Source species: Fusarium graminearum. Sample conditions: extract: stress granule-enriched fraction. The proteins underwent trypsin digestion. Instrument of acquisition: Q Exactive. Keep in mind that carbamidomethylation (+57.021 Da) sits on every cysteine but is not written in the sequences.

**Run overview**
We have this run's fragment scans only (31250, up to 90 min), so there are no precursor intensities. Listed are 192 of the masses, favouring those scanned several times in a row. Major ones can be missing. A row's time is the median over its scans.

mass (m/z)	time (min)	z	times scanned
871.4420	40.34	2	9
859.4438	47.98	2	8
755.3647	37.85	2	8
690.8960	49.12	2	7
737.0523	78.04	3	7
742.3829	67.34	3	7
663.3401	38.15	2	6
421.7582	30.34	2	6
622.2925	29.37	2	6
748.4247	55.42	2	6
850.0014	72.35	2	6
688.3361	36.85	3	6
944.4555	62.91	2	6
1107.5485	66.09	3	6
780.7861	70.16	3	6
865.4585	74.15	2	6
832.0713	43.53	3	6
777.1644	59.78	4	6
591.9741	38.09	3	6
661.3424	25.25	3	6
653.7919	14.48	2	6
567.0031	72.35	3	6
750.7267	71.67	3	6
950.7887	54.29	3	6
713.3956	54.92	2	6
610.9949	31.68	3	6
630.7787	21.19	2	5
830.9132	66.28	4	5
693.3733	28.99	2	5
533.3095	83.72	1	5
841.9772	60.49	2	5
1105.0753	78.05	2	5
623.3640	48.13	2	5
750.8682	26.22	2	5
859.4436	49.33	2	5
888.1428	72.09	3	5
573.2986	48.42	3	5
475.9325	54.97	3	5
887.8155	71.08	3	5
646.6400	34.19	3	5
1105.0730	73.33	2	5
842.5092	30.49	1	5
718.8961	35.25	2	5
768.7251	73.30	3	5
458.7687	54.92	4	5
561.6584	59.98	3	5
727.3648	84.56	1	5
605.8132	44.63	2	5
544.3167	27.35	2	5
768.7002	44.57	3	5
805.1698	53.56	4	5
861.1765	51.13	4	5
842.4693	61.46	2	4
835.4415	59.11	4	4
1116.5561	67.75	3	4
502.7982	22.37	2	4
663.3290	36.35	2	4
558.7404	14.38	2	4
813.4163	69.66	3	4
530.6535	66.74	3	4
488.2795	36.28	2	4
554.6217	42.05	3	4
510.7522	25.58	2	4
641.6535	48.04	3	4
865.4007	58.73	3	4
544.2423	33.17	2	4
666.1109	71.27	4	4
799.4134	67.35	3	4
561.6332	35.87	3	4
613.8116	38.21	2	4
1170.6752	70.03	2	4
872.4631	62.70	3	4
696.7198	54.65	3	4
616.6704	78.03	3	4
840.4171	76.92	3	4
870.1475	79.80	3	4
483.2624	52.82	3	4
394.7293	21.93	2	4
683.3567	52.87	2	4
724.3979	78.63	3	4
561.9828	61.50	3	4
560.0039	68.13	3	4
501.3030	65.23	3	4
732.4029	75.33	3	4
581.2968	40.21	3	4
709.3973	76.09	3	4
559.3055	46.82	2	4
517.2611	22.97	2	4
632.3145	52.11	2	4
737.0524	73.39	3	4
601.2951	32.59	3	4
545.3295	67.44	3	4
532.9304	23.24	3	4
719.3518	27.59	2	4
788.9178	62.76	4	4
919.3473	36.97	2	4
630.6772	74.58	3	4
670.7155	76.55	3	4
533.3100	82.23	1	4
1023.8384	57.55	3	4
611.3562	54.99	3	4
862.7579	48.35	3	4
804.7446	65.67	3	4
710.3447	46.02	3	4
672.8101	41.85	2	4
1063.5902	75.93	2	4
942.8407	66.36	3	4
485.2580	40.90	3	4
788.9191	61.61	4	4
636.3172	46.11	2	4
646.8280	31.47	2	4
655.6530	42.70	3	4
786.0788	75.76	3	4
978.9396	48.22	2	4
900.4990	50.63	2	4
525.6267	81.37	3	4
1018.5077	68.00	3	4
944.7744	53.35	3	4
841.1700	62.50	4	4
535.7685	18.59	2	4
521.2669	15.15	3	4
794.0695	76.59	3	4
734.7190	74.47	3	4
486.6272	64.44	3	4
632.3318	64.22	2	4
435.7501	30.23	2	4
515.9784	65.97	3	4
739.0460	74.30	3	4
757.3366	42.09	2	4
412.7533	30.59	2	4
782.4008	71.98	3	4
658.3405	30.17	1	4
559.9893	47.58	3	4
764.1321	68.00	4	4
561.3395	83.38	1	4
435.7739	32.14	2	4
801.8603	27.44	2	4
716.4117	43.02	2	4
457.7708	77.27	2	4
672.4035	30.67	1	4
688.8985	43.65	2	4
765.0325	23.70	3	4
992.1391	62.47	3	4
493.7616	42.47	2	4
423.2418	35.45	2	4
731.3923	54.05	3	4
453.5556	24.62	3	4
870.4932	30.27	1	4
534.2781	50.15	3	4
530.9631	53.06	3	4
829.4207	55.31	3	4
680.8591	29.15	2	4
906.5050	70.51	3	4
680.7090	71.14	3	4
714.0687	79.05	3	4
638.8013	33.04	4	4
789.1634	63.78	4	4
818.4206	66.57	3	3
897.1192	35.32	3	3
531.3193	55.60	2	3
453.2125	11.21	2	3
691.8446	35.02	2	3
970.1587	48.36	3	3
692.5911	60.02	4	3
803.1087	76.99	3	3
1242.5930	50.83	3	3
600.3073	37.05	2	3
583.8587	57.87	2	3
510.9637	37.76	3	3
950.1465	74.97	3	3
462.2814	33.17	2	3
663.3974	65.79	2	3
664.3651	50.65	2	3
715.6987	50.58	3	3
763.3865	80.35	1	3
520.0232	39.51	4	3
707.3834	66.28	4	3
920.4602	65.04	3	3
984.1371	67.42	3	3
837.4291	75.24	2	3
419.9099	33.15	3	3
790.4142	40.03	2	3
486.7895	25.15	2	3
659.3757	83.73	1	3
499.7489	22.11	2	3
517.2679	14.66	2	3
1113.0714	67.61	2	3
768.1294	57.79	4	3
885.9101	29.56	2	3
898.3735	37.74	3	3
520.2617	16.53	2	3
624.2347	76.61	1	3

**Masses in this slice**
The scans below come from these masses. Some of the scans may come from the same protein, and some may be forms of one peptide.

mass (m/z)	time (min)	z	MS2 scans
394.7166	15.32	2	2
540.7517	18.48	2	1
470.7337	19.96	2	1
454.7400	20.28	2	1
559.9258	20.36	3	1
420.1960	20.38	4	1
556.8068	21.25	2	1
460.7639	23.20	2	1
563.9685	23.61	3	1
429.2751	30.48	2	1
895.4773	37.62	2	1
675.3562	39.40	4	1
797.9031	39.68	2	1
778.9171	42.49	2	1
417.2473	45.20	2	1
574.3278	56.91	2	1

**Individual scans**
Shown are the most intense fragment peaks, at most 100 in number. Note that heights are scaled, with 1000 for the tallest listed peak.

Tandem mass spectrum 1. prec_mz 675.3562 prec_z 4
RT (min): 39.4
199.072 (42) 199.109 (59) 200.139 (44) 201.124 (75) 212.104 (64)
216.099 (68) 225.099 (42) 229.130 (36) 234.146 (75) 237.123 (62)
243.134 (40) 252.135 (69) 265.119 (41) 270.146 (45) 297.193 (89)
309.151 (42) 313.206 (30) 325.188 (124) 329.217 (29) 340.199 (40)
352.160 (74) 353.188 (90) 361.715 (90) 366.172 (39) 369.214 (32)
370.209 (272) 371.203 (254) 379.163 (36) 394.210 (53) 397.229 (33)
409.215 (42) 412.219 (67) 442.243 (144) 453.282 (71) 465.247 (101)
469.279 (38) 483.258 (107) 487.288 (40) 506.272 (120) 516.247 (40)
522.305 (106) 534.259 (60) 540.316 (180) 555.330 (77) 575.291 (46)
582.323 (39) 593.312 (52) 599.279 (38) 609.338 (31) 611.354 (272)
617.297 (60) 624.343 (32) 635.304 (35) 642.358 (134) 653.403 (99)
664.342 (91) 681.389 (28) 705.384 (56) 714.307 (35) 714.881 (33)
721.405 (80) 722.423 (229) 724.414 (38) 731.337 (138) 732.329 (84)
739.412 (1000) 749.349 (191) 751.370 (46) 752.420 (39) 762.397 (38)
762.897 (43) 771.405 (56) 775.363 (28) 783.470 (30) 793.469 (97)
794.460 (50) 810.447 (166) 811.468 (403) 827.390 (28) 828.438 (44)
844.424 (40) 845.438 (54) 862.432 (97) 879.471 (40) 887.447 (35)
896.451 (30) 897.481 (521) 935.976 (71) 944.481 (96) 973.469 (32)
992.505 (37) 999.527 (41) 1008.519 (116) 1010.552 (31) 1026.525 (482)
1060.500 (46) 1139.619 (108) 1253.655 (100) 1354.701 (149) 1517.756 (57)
First choice: SLKPGGLSAPTATYTNIESAPSLAHSK (very strong)
Fragment ions: 199.11 [PT internal] | 201.12 [b2] | 212.10 [PGG internal] | 216.10 [TN internal] | 225.10 [HS internal] | 234.15 [y2] | 237.12 [TY-CO internal] | 243.13 [IE internal] | 252.14 [APT-H2O internal] | 265.12 [TY internal] | 270.15 [APT internal] | 325.19 [PGGL internal] | 329.22 [b3] | 340.20 [KPGG internal] | 361.72 [b8-H2O 2+] | 369.21 [LSAP internal] | 370.21 [y7 2+] | 371.20 [y3] | 379.16 [YTN internal] | 397.23 [b9-H2O 2+] | 412.22 [PGGLS internal] | 442.24 [y4] | 483.26 [PGGLSA internal] | 506.27 [PSLAH internal] | 522.31 [b6-H2O] | 534.26 [PTATY internal] | 540.32 [b6] | 555.33 [y5] | 582.32 [b13-H2O 2+] | 624.34 [y6-H2O] | 635.30 [PTATYT internal] | 642.36 [y6] | 653.40 [b7] | 664.34 [b14-NH3 2+] | 714.88 [b15-NH3 2+] | 721.41 [y7-H2O] | 722.42 [b8-H2O] | 739.41 [y7] | 771.41 [b16-H2O 2+] | 783.47 [a9] | 793.47 [b9-H2O] | 810.45 [y8] | 811.47 [b9] | 828.44 [b17-NH3 2+] | 845.44 [y16 2+] | 879.47 [y9-H2O] | 887.45 [y17-NH3 2+] | 897.48 [y9] | 935.98 [b19-H2O 2+] | 944.48 [y18 2+] | 1008.52 [y10-H2O] | 1026.53 [y10] | 1139.62 [y11] | 1253.66 [y12] | 1354.70 [y13] | 1517.76 [y14]

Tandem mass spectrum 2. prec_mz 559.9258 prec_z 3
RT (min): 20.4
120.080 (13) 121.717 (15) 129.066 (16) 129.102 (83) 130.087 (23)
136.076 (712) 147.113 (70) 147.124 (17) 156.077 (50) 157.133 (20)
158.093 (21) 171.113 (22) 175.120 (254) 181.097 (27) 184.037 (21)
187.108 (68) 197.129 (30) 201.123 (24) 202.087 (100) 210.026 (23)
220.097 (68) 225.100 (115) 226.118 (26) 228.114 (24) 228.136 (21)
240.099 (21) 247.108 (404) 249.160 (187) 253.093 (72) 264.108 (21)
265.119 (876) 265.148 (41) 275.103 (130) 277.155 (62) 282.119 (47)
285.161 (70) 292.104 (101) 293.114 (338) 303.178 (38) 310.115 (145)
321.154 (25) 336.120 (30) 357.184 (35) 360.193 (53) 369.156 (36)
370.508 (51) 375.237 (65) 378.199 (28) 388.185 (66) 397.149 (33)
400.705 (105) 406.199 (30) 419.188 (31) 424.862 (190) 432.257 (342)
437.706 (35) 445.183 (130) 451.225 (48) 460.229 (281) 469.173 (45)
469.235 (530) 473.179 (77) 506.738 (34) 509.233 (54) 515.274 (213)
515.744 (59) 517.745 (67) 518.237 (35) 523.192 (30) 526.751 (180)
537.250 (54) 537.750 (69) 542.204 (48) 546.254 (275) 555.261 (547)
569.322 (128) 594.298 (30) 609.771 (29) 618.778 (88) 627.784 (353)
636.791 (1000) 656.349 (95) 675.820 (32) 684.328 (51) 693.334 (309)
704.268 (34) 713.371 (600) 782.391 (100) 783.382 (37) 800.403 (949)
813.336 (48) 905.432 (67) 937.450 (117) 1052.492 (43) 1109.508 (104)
First choice: EYIYGDHSGSHGSIR (very strong)
Fragment ions: 136.08 [imm(Y)] | 158.09 [y1-NH3] | 175.12 [y1] | 201.12 [SI internal] | 225.10 [HS internal] | 249.16 [YI-CO internal] | 253.09 [DH internal] | 264.11 [HSG-H2O internal] | 265.12 [a2] | 275.10 [b2-H2O] | 277.16 [YI internal] | 282.12 [HSG internal] | 285.16 [y5 2+] | 293.11 [b2] | 310.12 [GDH internal] | 336.12 [YGD internal] | 357.18 [y7 2+] | 369.16 [HSGS internal] | 375.24 [y3] | 378.20 [a3] | 388.19 [b3-H2O] | 397.15 [GDHS internal] | 400.71 [y8 2+] | 406.20 [b3] | 424.86 [y12 3+] | 432.26 [y4] | 460.23 [y9-H2O 2+] | 469.24 [y9 2+] | 473.18 [YGDH internal] | 517.75 [y10-H2O 2+] | 518.24 [y10-NH3 2+] | 526.75 [y10 2+] | 546.25 [y11-H2O 2+] | 555.26 [y11 2+] | 569.32 [y5] | 627.78 [y12-H2O 2+] | 636.79 [y12 2+] | 656.35 [y6] | 684.33 [y13-H2O 2+] | 693.33 [y13 2+] | 713.37 [y7] | 782.39 [y8-H2O] | 783.38 [y8-NH3] | 800.40 [y8] | 937.45 [y9] | 1052.49 [y10] | 1109.51 [y11]

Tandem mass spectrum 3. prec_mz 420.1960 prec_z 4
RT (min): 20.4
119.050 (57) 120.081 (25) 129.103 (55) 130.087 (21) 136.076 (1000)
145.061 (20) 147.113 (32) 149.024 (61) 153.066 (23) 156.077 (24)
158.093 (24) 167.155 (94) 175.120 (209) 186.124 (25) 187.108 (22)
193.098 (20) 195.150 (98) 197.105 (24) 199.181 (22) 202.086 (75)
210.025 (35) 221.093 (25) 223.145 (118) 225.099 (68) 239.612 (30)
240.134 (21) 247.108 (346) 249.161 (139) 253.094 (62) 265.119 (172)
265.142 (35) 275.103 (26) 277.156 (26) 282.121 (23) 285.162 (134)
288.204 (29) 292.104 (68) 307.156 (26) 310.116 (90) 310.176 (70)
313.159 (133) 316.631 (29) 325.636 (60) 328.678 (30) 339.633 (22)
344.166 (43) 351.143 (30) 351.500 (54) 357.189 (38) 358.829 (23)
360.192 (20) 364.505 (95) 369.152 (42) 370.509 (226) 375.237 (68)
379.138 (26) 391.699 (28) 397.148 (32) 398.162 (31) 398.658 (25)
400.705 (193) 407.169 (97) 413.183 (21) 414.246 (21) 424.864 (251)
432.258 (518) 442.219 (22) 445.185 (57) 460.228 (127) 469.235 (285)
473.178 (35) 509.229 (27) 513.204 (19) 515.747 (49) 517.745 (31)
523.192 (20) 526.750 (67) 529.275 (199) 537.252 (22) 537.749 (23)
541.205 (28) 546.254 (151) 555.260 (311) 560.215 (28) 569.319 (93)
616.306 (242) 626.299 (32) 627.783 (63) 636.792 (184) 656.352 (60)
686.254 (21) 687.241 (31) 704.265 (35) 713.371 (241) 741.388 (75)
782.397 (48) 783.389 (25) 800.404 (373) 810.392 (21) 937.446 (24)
Same neutral mass as scan 2, in a different charge state and at about the same time. Recurring here: that scan's y7 2+, y8, y8 2+, y9 2+, y10 2+, y11 2+, y12 2+ and y12 3+.
First choice: EYIYGDHSGSHGSIR (very strong)
Fragment ions: 136.08 [imm(Y)] | 145.06 [SG internal] | 158.09 [y1-NH3] | 175.12 [y1] | 193.10 [YG-CO internal] | 197.11 [HS-CO internal] | 221.09 [YG internal] | 225.10 [HS internal] | 249.16 [YI-CO internal] | 253.09 [DH internal] | 265.12 [a2] | 275.10 [b2-H2O] | 277.16 [YI internal] | 282.12 [HSG internal] | 285.16 [y5 2+] | 288.20 [y2] | 310.12 [GDH internal] | 313.16 [y9 3+] | 328.68 [y6 2+] | 351.50 [y10 3+] | 357.19 [y7 2+] | 369.15 [HSGS internal] | 370.51 [y11 3+] | 375.24 [y3] | 391.70 [y8-H2O 2+] | 397.15 [GDHS internal] | 400.71 [y8 2+] | 414.25 [y4-H2O] | 424.86 [y12 3+] | 432.26 [y4] | 460.23 [y9-H2O 2+] | 469.24 [y9 2+] | 473.18 [YGDH internal] | 517.75 [y10-H2O 2+] | 526.75 [y10 2+] | 546.25 [y11-H2O 2+] | 555.26 [y11 2+] | 569.32 [y5] | 627.78 [y12-H2O 2+] | 636.79 [y12 2+] | 656.35 [y6] | 713.37 [y7] | 782.40 [y8-H2O] | 800.40 [y8]

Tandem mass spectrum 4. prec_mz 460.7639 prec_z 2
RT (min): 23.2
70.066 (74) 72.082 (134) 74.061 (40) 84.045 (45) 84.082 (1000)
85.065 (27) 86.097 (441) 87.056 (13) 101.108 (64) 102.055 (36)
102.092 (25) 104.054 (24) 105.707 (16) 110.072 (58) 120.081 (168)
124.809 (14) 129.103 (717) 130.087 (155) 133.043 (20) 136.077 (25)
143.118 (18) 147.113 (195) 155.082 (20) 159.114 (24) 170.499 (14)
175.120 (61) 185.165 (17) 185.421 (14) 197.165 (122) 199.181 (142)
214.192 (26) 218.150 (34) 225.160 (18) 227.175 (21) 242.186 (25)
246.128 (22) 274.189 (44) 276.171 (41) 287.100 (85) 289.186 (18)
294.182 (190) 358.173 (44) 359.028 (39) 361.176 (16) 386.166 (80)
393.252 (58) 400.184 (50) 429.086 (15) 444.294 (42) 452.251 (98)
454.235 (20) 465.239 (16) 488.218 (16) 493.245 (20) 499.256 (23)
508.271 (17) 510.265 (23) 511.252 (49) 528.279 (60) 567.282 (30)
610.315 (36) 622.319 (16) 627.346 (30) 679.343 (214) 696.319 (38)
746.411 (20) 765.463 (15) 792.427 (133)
First choice: KLFNEAAK (strong)
Fragment ions: 84.05 [imm(E-H2O)] | 84.08 [imm(K-NH3)] | 86.10 [imm(L/I)] | 87.06 [imm(N)] | 101.11 [a1] | 102.06 [imm(E)] | 120.08 [imm(F)] | 129.10 [y1-H2O] | 130.09 [y1-NH3] | 147.11 [y1] | 214.19 [a2] | 218.15 [y2] | 225.16 [b2-NH3] | 242.19 [b2] | 289.19 [y3] | 386.17 [NEAA internal] | 452.25 [prec-NH3 2+] | 679.34 [y6] | 792.43 [y7]

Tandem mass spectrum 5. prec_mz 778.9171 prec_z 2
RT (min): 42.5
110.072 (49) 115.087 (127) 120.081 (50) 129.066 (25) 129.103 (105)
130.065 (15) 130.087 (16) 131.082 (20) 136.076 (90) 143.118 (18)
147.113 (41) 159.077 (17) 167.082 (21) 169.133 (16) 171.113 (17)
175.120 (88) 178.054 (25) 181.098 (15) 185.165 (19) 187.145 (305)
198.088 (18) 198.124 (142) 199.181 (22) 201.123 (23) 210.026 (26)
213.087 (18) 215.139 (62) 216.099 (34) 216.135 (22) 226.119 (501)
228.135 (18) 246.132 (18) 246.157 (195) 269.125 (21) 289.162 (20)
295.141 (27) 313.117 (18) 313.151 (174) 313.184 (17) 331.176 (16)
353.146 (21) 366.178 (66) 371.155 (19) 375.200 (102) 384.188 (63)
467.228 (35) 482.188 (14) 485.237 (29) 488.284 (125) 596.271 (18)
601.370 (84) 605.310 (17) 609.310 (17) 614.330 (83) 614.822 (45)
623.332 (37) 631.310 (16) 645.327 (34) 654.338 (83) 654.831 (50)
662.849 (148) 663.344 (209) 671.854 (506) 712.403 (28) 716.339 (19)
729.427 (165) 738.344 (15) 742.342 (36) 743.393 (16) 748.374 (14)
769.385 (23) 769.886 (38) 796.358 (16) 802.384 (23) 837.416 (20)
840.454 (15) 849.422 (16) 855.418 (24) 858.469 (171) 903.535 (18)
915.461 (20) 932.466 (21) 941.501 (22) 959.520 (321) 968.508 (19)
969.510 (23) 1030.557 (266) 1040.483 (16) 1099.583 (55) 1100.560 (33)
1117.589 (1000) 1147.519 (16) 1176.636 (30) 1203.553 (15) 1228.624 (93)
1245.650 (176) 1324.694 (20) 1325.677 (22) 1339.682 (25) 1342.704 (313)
First choice: TLPQSATEQILEAR (very strong)
Fragment ions: 131.08 [SA-CO internal] | 159.08 [SA internal] | 175.12 [y1] | 187.15 [a2] | 198.09 [QS-H2O internal] | 198.12 [PQ-CO internal] | 215.14 [b2] | 216.10 [QS internal] | 226.12 [PQ internal] | 246.16 [y2] | 295.14 [PQS-H2O internal] | 313.15 [PQS internal] | 375.20 [y3] | 384.19 [PQSA internal] | 485.24 [PQSAT internal] | 488.28 [y4] | 601.37 [y5] | 623.33 [y11 2+] | 662.85 [y12-H2O 2+] | 663.34 [y12-NH3 2+] | 671.85 [y12 2+] | 712.40 [y6-NH3] | 729.43 [y6] | 840.45 [y7-H2O] | 858.47 [y7] | 941.50 [y8-H2O] | 959.52 [y8] | 1030.56 [y9] | 1099.58 [y10-H2O] | 1100.56 [y10-NH3] | 1117.59 [y10] | 1228.62 [y11-NH3] | 1245.65 [y11] | 1324.69 [y12-H2O] | 1325.68 [y12-NH3] | 1342.70 [y12]

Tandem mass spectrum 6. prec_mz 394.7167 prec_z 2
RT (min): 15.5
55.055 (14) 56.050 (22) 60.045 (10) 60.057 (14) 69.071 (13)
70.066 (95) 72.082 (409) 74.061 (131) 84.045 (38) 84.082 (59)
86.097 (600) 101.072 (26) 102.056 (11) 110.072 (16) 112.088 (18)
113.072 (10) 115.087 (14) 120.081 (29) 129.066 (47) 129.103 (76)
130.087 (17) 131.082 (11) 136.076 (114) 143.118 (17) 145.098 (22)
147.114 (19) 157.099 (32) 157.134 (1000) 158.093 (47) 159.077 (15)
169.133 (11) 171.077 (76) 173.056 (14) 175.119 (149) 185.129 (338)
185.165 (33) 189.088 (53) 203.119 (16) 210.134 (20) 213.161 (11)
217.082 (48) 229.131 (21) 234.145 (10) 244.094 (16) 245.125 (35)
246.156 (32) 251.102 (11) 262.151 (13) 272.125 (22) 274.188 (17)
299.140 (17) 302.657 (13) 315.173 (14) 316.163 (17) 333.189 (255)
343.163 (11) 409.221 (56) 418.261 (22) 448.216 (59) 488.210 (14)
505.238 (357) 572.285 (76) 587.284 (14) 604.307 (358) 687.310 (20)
First choice: AIVGDASR (very strong)
Fragment ions: 60.05 [imm(S)] | 72.08 [imm(V)] | 86.10 [imm(L/I)] | 112.09 [imm(R-NH3)] | 129.10 [VG-CO internal] | 131.08 [AS-CO internal] | 157.10 [VG internal] | 157.13 [a2] | 158.09 [y1-NH3] | 159.08 [AS internal] | 173.06 [GD internal] | 175.12 [y1] | 185.13 [b2] | 185.17 [IV-CO internal] | 213.16 [IV internal] | 244.09 [GDA internal] | 245.13 [y2-NH3] | 262.15 [y2] | 272.13 [VGD internal] | 302.66 [y6 2+] | 316.16 [y3-NH3] | 333.19 [y3] | 343.16 [VGDA internal] | 448.22 [y4] | 488.21 [y5-NH3] | 505.24 [y5] | 587.28 [y6-NH3] | 604.31 [y6]

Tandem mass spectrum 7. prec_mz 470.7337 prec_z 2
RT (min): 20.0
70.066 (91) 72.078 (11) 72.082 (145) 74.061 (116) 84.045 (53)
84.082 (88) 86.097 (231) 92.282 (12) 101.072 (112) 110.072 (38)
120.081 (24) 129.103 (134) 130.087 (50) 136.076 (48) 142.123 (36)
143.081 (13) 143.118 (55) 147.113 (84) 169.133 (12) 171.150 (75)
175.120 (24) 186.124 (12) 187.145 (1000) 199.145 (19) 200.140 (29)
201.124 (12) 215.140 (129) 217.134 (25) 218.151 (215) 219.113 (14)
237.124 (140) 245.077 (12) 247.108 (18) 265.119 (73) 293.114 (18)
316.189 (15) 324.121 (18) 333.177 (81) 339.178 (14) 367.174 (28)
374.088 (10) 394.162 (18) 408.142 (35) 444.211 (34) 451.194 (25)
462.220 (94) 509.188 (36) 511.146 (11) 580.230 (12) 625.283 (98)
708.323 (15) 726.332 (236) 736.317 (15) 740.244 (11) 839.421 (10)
First choice: TLTYEDAK (very strong)
Fragment ions: 74.06 [a1] | 84.05 [imm(E-H2O)] | 84.08 [imm(K-NH3)] | 86.10 [imm(L/I)] | 129.10 [y1-H2O] | 130.09 [y1-NH3] | 136.08 [imm(Y)] | 147.11 [y1] | 187.15 [a2] | 200.14 [y2-H2O] | 201.12 [y2-NH3] | 215.14 [b2] | 218.15 [y2] | 237.12 [TY-CO internal] | 245.08 [ED internal] | 247.11 [TY-H2O internal] | 265.12 [TY internal] | 293.11 [YE internal] | 316.19 [b3] | 333.18 [y3] | 394.16 [TYE internal] | 408.14 [YED internal] | 444.21 [y4-H2O] | 462.22 [y4] | 509.19 [TYED internal] | 625.28 [y5] | 708.32 [y6-H2O] | 726.33 [y6] | 839.42 [y7]

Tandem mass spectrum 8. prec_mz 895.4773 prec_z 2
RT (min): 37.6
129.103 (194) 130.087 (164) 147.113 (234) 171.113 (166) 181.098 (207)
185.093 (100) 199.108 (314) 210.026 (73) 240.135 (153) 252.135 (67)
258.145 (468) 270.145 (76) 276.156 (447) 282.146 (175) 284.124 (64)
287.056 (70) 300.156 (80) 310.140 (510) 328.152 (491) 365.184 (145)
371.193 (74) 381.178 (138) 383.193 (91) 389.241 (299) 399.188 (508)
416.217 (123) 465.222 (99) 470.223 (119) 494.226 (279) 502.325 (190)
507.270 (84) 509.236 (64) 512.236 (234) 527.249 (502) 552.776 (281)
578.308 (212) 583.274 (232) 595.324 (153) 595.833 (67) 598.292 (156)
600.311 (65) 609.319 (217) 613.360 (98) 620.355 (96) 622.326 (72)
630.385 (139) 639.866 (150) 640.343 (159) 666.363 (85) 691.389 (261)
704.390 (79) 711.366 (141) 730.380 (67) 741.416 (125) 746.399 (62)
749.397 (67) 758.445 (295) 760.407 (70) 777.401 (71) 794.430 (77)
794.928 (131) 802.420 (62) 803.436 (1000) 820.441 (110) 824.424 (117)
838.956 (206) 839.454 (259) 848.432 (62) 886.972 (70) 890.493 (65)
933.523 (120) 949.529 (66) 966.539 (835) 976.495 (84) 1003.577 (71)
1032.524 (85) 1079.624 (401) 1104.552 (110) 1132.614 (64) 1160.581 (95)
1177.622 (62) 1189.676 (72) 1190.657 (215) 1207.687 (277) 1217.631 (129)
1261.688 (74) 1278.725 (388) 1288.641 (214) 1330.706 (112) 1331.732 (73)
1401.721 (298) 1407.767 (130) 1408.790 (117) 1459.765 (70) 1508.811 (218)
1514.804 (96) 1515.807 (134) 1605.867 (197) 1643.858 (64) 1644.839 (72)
First choice: (ac)-AAPTEAQIAHQQLIEK (very strong)
Fragment ions: 129.10 [y1-H2O] | 130.09 [y1-NH3] | 147.11 [y1] | 171.11 [PT-CO internal] | 181.10 [PT-H2O internal] | 185.09 [b2] | 199.11 [PT internal] | 252.14 [APT-H2O internal] | 258.15 [y2-H2O] | 270.15 [APT internal] | 276.16 [y2] | 282.15 [b3] | 310.14 [PTE-H2O internal] | 328.15 [PTE internal] | 365.18 [b4-H2O] | 383.19 [b4] | 389.24 [y3] | 399.19 [APTE internal] | 465.22 [AHQQ internal] | 494.23 [b5-H2O] | 502.33 [y4] | 507.27 [HQQL internal] | 512.24 [b5] | 527.25 [PTEAQ internal] | 583.27 [b6] | 595.83 [y10-NH3 2+] | 613.36 [y5-NH3] | 630.39 [y5] | 639.87 [y11 2+] | 704.39 [y12 2+] | 741.42 [y6-NH3] | 746.40 [y13-NH3 2+] | 749.40 [b14-NH3 2+] | 758.45 [y6] | 794.43 [y14-H2O 2+] | 794.93 [y14-NH3 2+] | 803.44 [y14 2+] | 824.42 [b8] | 838.96 [y15 2+] | 839.45 [y15 2+ isotope] | 886.97 [prec-NH3 2+] | 966.54 [y8] | 1032.52 [b10] | 1079.62 [y9] | 1160.58 [b11] | 1189.68 [y10-H2O] | 1190.66 [y10-NH3] | 1207.69 [y10] | 1261.69 [y11-NH3] | 1278.73 [y11] | 1288.64 [b12] | 1401.72 [b13] | 1407.77 [y12] | 1508.81 [y13] | 1514.80 [b14] | 1515.81 [b14 isotope] | 1605.87 [y14] | 1643.86 [b15]

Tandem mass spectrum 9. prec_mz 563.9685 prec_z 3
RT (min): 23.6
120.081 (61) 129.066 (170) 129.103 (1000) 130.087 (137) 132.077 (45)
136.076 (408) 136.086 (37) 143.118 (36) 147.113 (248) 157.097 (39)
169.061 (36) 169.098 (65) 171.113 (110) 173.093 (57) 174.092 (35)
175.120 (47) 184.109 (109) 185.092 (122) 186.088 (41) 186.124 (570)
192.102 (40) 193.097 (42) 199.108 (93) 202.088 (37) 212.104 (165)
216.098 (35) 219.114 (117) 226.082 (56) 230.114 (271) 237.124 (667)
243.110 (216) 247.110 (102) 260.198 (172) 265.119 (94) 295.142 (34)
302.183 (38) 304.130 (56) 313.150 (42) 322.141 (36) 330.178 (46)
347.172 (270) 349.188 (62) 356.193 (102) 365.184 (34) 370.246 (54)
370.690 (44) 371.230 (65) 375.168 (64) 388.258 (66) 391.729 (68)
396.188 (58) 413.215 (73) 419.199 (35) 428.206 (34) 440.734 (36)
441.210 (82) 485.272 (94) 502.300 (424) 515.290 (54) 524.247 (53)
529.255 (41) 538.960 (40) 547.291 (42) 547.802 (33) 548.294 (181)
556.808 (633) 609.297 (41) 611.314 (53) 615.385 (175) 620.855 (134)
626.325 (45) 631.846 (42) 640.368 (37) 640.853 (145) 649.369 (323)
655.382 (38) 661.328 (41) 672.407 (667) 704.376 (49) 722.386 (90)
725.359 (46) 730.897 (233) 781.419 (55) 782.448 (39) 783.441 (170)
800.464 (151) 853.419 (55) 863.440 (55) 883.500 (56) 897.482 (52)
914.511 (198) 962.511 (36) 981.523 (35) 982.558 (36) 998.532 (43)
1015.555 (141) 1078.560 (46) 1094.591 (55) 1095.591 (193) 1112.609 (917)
First choice: GATYGKPTNQGINQLK (very strong)
Fragment ions: 129.07 [b2] | 129.10 [y1-H2O] | 130.09 [y1-NH3] | 136.08 [imm(Y)] | 143.12 [GI-CO internal] | 147.11 [y1] | 171.11 [GI internal] | 173.09 [AT internal] | 186.09 [QG internal] | 186.12 [GK internal] | 199.11 [PT internal] | 212.10 [b3-H2O] | 216.10 [TN internal] | 230.11 [b3] | 237.12 [TY-CO internal] | 243.11 [NQ internal] | 247.11 [TY-H2O internal] | 260.20 [y2] | 265.12 [TY internal] | 295.14 [PTN-H2O internal] | 304.13 [TYG-H2O internal] | 313.15 [PTN internal] | 322.14 [TYG internal] | 349.19 [YGK internal] | 356.19 [INQ internal] | 370.25 [y3-H2O] | 371.23 [y3-NH3] | 375.17 [b4-H2O] | 388.26 [y3] | 413.22 [NQGI internal] | 441.21 [PTNQ internal] | 485.27 [y4-NH3] | 502.30 [y4] | 529.26 [b11-H2O 2+] | 547.80 [y10-H2O 2+] | 548.29 [y10-NH3 2+] | 556.81 [y10 2+] | 611.31 [PTNQGI internal] | 615.39 [y5] | 620.86 [y11 2+] | 640.85 [y12-NH3 2+] | 649.37 [y12 2+] | 655.38 [y6-NH3] | 672.41 [y6] | 722.39 [y13-NH3 2+] | 730.90 [y13 2+] | 781.42 [y14 2+] | 783.44 [y7-NH3] | 800.46 [y7] | 897.48 [y8-NH3] | 914.51 [y8] | 998.53 [y9-NH3] | 1015.56 [y9] | 1094.59 [y10-H2O] | 1095.59 [y10-NH3] | 1112.61 [y10]

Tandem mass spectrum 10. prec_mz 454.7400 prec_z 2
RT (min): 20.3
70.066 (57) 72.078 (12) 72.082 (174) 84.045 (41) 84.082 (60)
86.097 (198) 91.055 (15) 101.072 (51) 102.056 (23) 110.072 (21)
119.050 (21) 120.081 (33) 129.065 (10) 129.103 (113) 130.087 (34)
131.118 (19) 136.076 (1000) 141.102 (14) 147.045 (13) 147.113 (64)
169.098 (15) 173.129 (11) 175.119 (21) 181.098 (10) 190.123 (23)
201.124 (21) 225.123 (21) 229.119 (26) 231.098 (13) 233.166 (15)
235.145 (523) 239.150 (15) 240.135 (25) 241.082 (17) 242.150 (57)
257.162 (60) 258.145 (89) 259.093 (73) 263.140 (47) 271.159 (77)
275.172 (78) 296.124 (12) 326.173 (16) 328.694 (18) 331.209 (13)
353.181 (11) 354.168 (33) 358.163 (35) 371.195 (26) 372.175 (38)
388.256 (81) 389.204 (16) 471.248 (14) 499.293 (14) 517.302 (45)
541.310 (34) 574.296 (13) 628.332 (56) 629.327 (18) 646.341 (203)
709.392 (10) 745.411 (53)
First choice: YVEELQK (very strong)
Fragment ions: 72.08 [imm(V)] | 84.05 [imm(E-H2O)] | 84.08 [imm(K-NH3)] | 86.10 [imm(L/I)] | 101.07 [imm(Q)] | 102.06 [imm(E)] | 129.10 [y1-H2O] | 130.09 [y1-NH3] | 136.08 [imm(Y)] | 147.11 [y1] | 201.12 [VE-CO internal] | 229.12 [VE internal] | 231.10 [EE-CO internal] | 235.15 [a2] | 241.08 [EE-H2O internal] | 242.15 [LQ internal] | 257.16 [y2-H2O] | 258.15 [y2-NH3] | 259.09 [EE internal] | 263.14 [b2] | 275.17 [y2] | 353.18 [ELQ-H2O internal] | 354.17 [EEL-H2O internal] | 358.16 [VEE internal] | 371.20 [ELQ internal] | 372.18 [EEL internal] | 388.26 [y3] | 471.25 [VEEL internal] | 499.29 [y4-H2O] | 517.30 [y4] | 628.33 [y5-H2O] | 646.34 [y5] | 745.41 [y6]

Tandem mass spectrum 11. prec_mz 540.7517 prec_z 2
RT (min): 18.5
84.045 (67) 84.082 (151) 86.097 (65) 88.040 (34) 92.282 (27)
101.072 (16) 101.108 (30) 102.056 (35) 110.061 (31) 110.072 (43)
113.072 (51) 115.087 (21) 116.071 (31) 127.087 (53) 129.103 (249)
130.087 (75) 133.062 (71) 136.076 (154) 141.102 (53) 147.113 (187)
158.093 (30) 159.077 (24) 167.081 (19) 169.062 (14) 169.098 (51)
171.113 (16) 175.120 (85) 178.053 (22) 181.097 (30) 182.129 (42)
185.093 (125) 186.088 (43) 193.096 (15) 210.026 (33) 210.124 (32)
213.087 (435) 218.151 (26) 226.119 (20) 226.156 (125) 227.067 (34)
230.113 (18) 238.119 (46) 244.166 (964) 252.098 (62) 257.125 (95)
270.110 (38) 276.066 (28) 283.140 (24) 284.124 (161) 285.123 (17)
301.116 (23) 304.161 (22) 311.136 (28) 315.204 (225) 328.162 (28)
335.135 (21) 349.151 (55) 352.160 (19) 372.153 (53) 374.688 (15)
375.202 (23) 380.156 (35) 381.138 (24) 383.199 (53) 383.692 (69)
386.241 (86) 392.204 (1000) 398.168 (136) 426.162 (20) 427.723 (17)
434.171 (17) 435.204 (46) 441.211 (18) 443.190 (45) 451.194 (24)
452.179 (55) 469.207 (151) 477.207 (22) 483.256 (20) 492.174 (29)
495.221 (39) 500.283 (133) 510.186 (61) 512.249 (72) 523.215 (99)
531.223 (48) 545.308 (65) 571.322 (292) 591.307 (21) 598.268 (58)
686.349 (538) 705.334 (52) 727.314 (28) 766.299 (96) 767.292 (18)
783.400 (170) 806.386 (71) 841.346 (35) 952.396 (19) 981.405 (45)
First choice: unidentified

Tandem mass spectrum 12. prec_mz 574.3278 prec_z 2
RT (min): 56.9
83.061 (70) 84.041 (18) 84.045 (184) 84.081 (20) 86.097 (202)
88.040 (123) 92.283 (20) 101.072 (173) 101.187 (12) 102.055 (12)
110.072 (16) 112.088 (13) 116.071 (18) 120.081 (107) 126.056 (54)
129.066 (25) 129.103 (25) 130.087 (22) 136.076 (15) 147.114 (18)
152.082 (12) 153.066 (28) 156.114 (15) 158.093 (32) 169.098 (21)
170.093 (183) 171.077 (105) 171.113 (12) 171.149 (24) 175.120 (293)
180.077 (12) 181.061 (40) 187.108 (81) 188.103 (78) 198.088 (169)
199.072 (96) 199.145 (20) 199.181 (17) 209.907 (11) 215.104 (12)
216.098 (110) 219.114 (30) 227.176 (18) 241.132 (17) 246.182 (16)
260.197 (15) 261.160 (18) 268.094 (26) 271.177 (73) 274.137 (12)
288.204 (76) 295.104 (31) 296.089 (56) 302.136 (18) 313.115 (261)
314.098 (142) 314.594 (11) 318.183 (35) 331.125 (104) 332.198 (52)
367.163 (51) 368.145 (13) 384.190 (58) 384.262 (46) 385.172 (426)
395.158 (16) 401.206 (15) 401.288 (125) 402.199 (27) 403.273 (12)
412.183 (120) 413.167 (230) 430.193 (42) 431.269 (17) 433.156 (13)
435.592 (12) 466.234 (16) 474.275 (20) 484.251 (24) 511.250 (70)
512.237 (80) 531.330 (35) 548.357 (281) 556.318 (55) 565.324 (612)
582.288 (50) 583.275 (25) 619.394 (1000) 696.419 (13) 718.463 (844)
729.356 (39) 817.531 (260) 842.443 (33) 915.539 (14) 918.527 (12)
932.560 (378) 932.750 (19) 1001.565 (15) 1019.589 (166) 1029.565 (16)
First choice: QSDVVAFLLR (very strong)
Fragment ions: 84.05 [imm(Q-NH3)] | 86.10 [imm(L/I)] | 88.04 [imm(D)] | 101.07 [a1] | 112.09 [imm(R-NH3)] | 120.08 [imm(F)] | 158.09 [y1-NH3] | 171.11 [VA internal] | 171.15 [VV-CO internal] | 175.12 [y1] | 187.11 [DV-CO internal] | 188.10 [a2] | 198.09 [b2-H2O] | 199.07 [b2-NH3] | 199.15 [VV internal] | 199.18 [LL-CO internal] | 215.10 [DV internal] | 216.10 [b2] | 219.11 [AF internal] | 227.18 [LL internal] | 261.16 [FL internal] | 271.18 [y2-NH3] | 288.20 [y2] | 302.14 [SDV internal] | 313.12 [b3-H2O] | 314.10 [b3-NH3] | 318.18 [VAF internal] | 331.13 [b3] | 332.20 [AFL internal] | 384.26 [y3-NH3] | 401.21 [SDVV internal] | 401.29 [y3] | 402.20 [a4] | 412.18 [b4-H2O] | 413.17 [b4-NH3] | 430.19 [b4] | 431.27 [VAFL internal] | 511.25 [b5-H2O] | 512.24 [b5-NH3] | 531.33 [y4-NH3] | 548.36 [y4] | 565.32 [prec-H2O 2+] | 582.29 [b6-H2O] | 583.28 [b6-NH3] | 619.39 [y5] | 718.46 [y6] | 729.36 [b7-H2O] | 817.53 [y7] | 842.44 [b8-H2O] | 915.54 [y8-NH3] | 932.56 [y8] | 1019.59 [y9]

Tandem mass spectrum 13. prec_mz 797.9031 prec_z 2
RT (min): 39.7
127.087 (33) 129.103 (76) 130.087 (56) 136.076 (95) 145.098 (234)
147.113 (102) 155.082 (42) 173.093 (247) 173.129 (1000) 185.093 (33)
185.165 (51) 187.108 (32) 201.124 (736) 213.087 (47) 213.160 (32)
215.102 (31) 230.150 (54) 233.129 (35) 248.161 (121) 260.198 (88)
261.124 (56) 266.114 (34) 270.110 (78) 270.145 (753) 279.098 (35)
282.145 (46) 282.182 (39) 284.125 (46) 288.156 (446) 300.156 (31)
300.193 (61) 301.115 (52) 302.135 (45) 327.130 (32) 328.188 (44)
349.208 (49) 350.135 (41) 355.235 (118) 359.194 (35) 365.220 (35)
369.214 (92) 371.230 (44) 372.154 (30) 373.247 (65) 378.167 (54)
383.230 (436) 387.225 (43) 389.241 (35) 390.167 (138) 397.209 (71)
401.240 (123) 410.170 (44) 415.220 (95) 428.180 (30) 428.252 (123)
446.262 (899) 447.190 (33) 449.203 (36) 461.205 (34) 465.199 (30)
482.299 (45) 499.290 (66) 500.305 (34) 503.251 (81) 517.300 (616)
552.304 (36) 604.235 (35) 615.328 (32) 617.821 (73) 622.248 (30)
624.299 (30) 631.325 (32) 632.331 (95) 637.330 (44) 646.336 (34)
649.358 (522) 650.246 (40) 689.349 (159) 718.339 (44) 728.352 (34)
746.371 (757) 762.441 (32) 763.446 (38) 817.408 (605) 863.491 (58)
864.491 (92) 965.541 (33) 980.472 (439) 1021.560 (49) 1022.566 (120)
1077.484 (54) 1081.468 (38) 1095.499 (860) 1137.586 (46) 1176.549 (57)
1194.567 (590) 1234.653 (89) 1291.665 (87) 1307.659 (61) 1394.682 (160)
First choice: SISIVDYAGGDAPTTK (very strong)
Fragment ions: 129.10 [y1-H2O] | 130.09 [y1-NH3] | 136.08 [imm(Y)] | 147.11 [y1] | 173.13 [a2] | 185.17 [IV-CO internal] | 187.11 [VD-CO internal] | 201.12 [b2] | 213.16 [IV internal] | 215.10 [VD internal] | 230.15 [y2-H2O] | 248.16 [y2] | 270.15 [b3-H2O] | 279.10 [DY internal] | 282.15 [PTT-H2O internal] | 282.18 [SIV-H2O internal] | 284.13 [DAP internal] | 288.16 [b3] | 300.16 [PTT internal] | 300.19 [SIV internal] | 301.12 [AGGD internal] | 328.19 [IVD internal] | 349.21 [y3] | 350.14 [DYA internal] | 373.25 [a4] | 378.17 [VDY internal] | 383.23 [b4-H2O] | 401.24 [b4] | 415.22 [SIVD internal] | 428.25 [y4-H2O] | 446.26 [y4] | 449.20 [VDYA internal] | 482.30 [b5-H2O] | 499.29 [y5-H2O] | 500.31 [b5] | 517.30 [y5] | 632.33 [y6] | 689.35 [y7] | 728.35 [y8-H2O] | 746.37 [y8] | 817.41 [y9] | 980.47 [y10] | 1077.48 [y11-H2O] | 1095.50 [y11] | 1176.55 [y12-H2O] | 1194.57 [y12] | 1307.66 [y13] | 1394.68 [y14]
Probable co-eluting peptide: TAEGPDGTTIPYELK, 2+, precursor 796.40. Ions: 173.09 [b2] | 260.20 [y2] | 302.14 [b3] | 389.24 [y3] | 552.30 [y4] | 649.36 [y5] | 762.44 [y6] | 863.49 [y7] | 1021.56 [y9]

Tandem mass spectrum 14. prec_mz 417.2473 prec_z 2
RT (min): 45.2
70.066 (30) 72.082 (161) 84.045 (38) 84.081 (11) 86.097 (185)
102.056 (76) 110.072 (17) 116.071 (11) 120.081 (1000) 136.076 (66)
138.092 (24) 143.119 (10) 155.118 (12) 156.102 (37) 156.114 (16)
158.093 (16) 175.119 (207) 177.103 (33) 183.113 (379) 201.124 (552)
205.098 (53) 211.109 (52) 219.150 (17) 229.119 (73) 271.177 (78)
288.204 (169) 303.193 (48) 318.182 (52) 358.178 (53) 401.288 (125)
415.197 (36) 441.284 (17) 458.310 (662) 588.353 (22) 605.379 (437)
First choice: EVFGLIR (very strong)
Fragment ions: 72.08 [imm(V)] | 84.05 [imm(E-H2O)] | 86.10 [imm(L/I)] | 102.06 [a1] | 120.08 [imm(F)] | 158.09 [y1-NH3] | 175.12 [y1] | 177.10 [FG-CO internal] | 201.12 [a2] | 205.10 [FG internal] | 211.11 [b2-H2O] | 229.12 [b2] | 271.18 [y2-NH3] | 288.20 [y2] | 303.19 [y5 2+] | 318.18 [FGL internal] | 358.18 [b3-H2O] | 401.29 [y3] | 415.20 [b4-H2O] | 441.28 [y4-NH3] | 458.31 [y4] | 588.35 [y5-NH3] | 605.38 [y5]

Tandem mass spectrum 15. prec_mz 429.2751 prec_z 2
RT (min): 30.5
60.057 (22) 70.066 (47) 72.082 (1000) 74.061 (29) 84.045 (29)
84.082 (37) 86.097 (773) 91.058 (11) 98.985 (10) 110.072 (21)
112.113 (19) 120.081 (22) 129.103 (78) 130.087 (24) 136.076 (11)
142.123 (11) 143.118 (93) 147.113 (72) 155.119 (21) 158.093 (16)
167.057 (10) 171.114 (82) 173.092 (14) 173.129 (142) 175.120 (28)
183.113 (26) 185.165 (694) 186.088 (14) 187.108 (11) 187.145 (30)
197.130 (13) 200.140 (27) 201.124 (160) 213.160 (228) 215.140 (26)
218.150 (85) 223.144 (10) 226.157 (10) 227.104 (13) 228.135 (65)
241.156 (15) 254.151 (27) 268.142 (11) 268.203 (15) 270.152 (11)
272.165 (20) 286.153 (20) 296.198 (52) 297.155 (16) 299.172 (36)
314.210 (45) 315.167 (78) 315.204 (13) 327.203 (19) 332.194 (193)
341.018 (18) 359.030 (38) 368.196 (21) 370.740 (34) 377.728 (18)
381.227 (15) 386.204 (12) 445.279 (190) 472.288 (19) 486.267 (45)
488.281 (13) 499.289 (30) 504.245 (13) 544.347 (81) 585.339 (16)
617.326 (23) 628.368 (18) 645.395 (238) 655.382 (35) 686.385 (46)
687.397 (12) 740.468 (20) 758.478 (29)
First choice: VLTVINAK (very strong)
Fragment ions: 72.08 [imm(V)] | 74.06 [imm(T)] | 84.08 [imm(K-NH3)] | 86.10 [imm(L/I)] | 129.10 [y1-H2O] | 130.09 [y1-NH3] | 147.11 [y1] | 158.09 [NA-CO internal] | 185.17 [a2] | 186.09 [NA internal] | 187.15 [LT-CO internal] | 197.13 [LT-H2O internal] | 200.14 [y2-H2O] | 201.12 [y2-NH3] | 213.16 [b2] | 215.14 [LT internal] | 218.15 [y2] | 223.14 [y4 2+] | 228.14 [IN internal] | 296.20 [b3-H2O] | 299.17 [INA internal] | 314.21 [b3] | 315.17 [y3-NH3] | 327.20 [VIN internal] | 332.19 [y3] | 370.74 [y7-H2O 2+] | 445.28 [y4] | 544.35 [y5] | 628.37 [y6-NH3] | 645.40 [y6] | 740.47 [y7-H2O] | 758.48 [y7]

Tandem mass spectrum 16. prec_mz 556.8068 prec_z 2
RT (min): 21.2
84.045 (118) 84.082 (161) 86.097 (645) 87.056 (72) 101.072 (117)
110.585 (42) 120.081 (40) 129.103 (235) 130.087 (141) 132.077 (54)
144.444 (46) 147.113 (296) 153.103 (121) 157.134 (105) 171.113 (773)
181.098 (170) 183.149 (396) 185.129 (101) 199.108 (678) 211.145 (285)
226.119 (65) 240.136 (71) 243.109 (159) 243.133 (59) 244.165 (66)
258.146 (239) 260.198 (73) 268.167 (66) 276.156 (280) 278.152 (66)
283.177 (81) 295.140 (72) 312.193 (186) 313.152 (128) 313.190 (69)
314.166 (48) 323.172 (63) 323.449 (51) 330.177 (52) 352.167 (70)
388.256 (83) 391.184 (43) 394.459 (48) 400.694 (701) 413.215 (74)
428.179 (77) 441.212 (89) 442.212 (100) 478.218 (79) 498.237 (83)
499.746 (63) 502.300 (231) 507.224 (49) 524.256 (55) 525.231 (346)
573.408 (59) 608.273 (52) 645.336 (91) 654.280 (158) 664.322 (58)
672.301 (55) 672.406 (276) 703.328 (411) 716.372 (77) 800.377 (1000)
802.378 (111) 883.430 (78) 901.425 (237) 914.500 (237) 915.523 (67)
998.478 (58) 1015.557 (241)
Against scan 9, this peptide measures about 577.28 Da lighter. Shared peaks include scan 9's y1, y2, y3, y4, y6, y8 and y9.
First choice: PTNQGINQLK (very strong)
Fragment ions: 84.05 [imm(Q-NH3)] | 84.08 [imm(K-NH3)] | 86.10 [imm(L/I)] | 87.06 [imm(N)] | 101.07 [imm(Q)] | 129.10 [y1-H2O] | 130.09 [y1-NH3] | 147.11 [y1] | 171.11 [a2] | 181.10 [b2-H2O] | 199.11 [b2] | 260.20 [y2] | 295.14 [b3-H2O] | 313.15 [b3] | 388.26 [y3] | 413.22 [a4] | 441.21 [b4] | 498.24 [b5] | 502.30 [y4] | 672.41 [y6] | 914.50 [y8] | 1015.56 [y9]

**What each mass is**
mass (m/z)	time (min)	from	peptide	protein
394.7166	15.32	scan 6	AIVGDASR	Vps72/YL1 C-terminal domain-containing protein (A0A2H3FZL1)
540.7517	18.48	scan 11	unassigned	-
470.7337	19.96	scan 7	TLTYEDAK	GH16 domain-containing protein (A0A2H3H3L7)
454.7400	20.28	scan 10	YVEELQK	Ribosomal protein L15 (A0A4E9DX15)
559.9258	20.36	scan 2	EYIYGDHSGSHGSIR	GH16 domain-containing protein (A0A2H3H3L7)
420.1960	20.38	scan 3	EYIYGDHSGSHGSIR	GH16 domain-containing protein (A0A2H3H3L7)
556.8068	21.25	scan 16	PTNQGINQLK	Ribosomal protein L15 (A0A4E9DX15)
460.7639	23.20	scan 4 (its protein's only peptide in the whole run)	KLFNEAAK	Uncharacterized protein (A0A8H3PXY2) (rests on one peptide)
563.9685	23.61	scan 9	GATYGKPTNQGINQLK	Ribosomal protein L15 (A0A4E9DX15)
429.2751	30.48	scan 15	VLTVINAK	60S ribosomal protein L35 (A0A2H3GC16)
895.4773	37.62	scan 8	(ac)-AAPTEAQIAHQQLIEK	Vps72/YL1 C-terminal domain-containing protein (A0A2H3FZL1)
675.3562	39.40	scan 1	SLKPGGLSAPTATYTNIESAPSLAHSK	Vps72/YL1 C-terminal domain-containing protein (A0A2H3FZL1)
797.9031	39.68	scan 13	SISIVDYAGGDAPTTK	GH16 domain-containing protein (A0A2H3H3L7)
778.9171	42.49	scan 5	TLPQSATEQILEAR	Vps72/YL1 C-terminal domain-containing protein (A0A2H3FZL1)
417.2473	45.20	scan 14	EVFGLIR	Vps72/YL1 C-terminal domain-containing protein (A0A2H3FZL1)
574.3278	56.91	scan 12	QSDVVAFLLR	Ribosomal protein L15 (A0A4E9DX15)

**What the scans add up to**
- Scans 1, 5, 6, 8 and 14: 5 peptides of Vps72/YL1 C-terminal domain-containing protein (FUG_LOCUS356390, A0A2H3FZL1, Gibberella zeae). These scans cover residues 2-17, 44-51, 109-135 and 160-180 of its 187 residues.
- Scans 2, 3, 7 and 13: 3 peptides of GH16 domain-containing protein (FUG_LOCUS18676, A0A2H3H3L7, Gibberella zeae). These scans cover residues 182-189, 238-253 and 257-271 of its 273 residues.
- Scans 9, 10, 12 and 16: 4 peptides of Ribosomal protein L15 (FUG_LOCUS258068, A0A4E9DX15, Gibberella zeae). These scans cover residues 257-263, 266-275 and 329-344 of its 454 residues.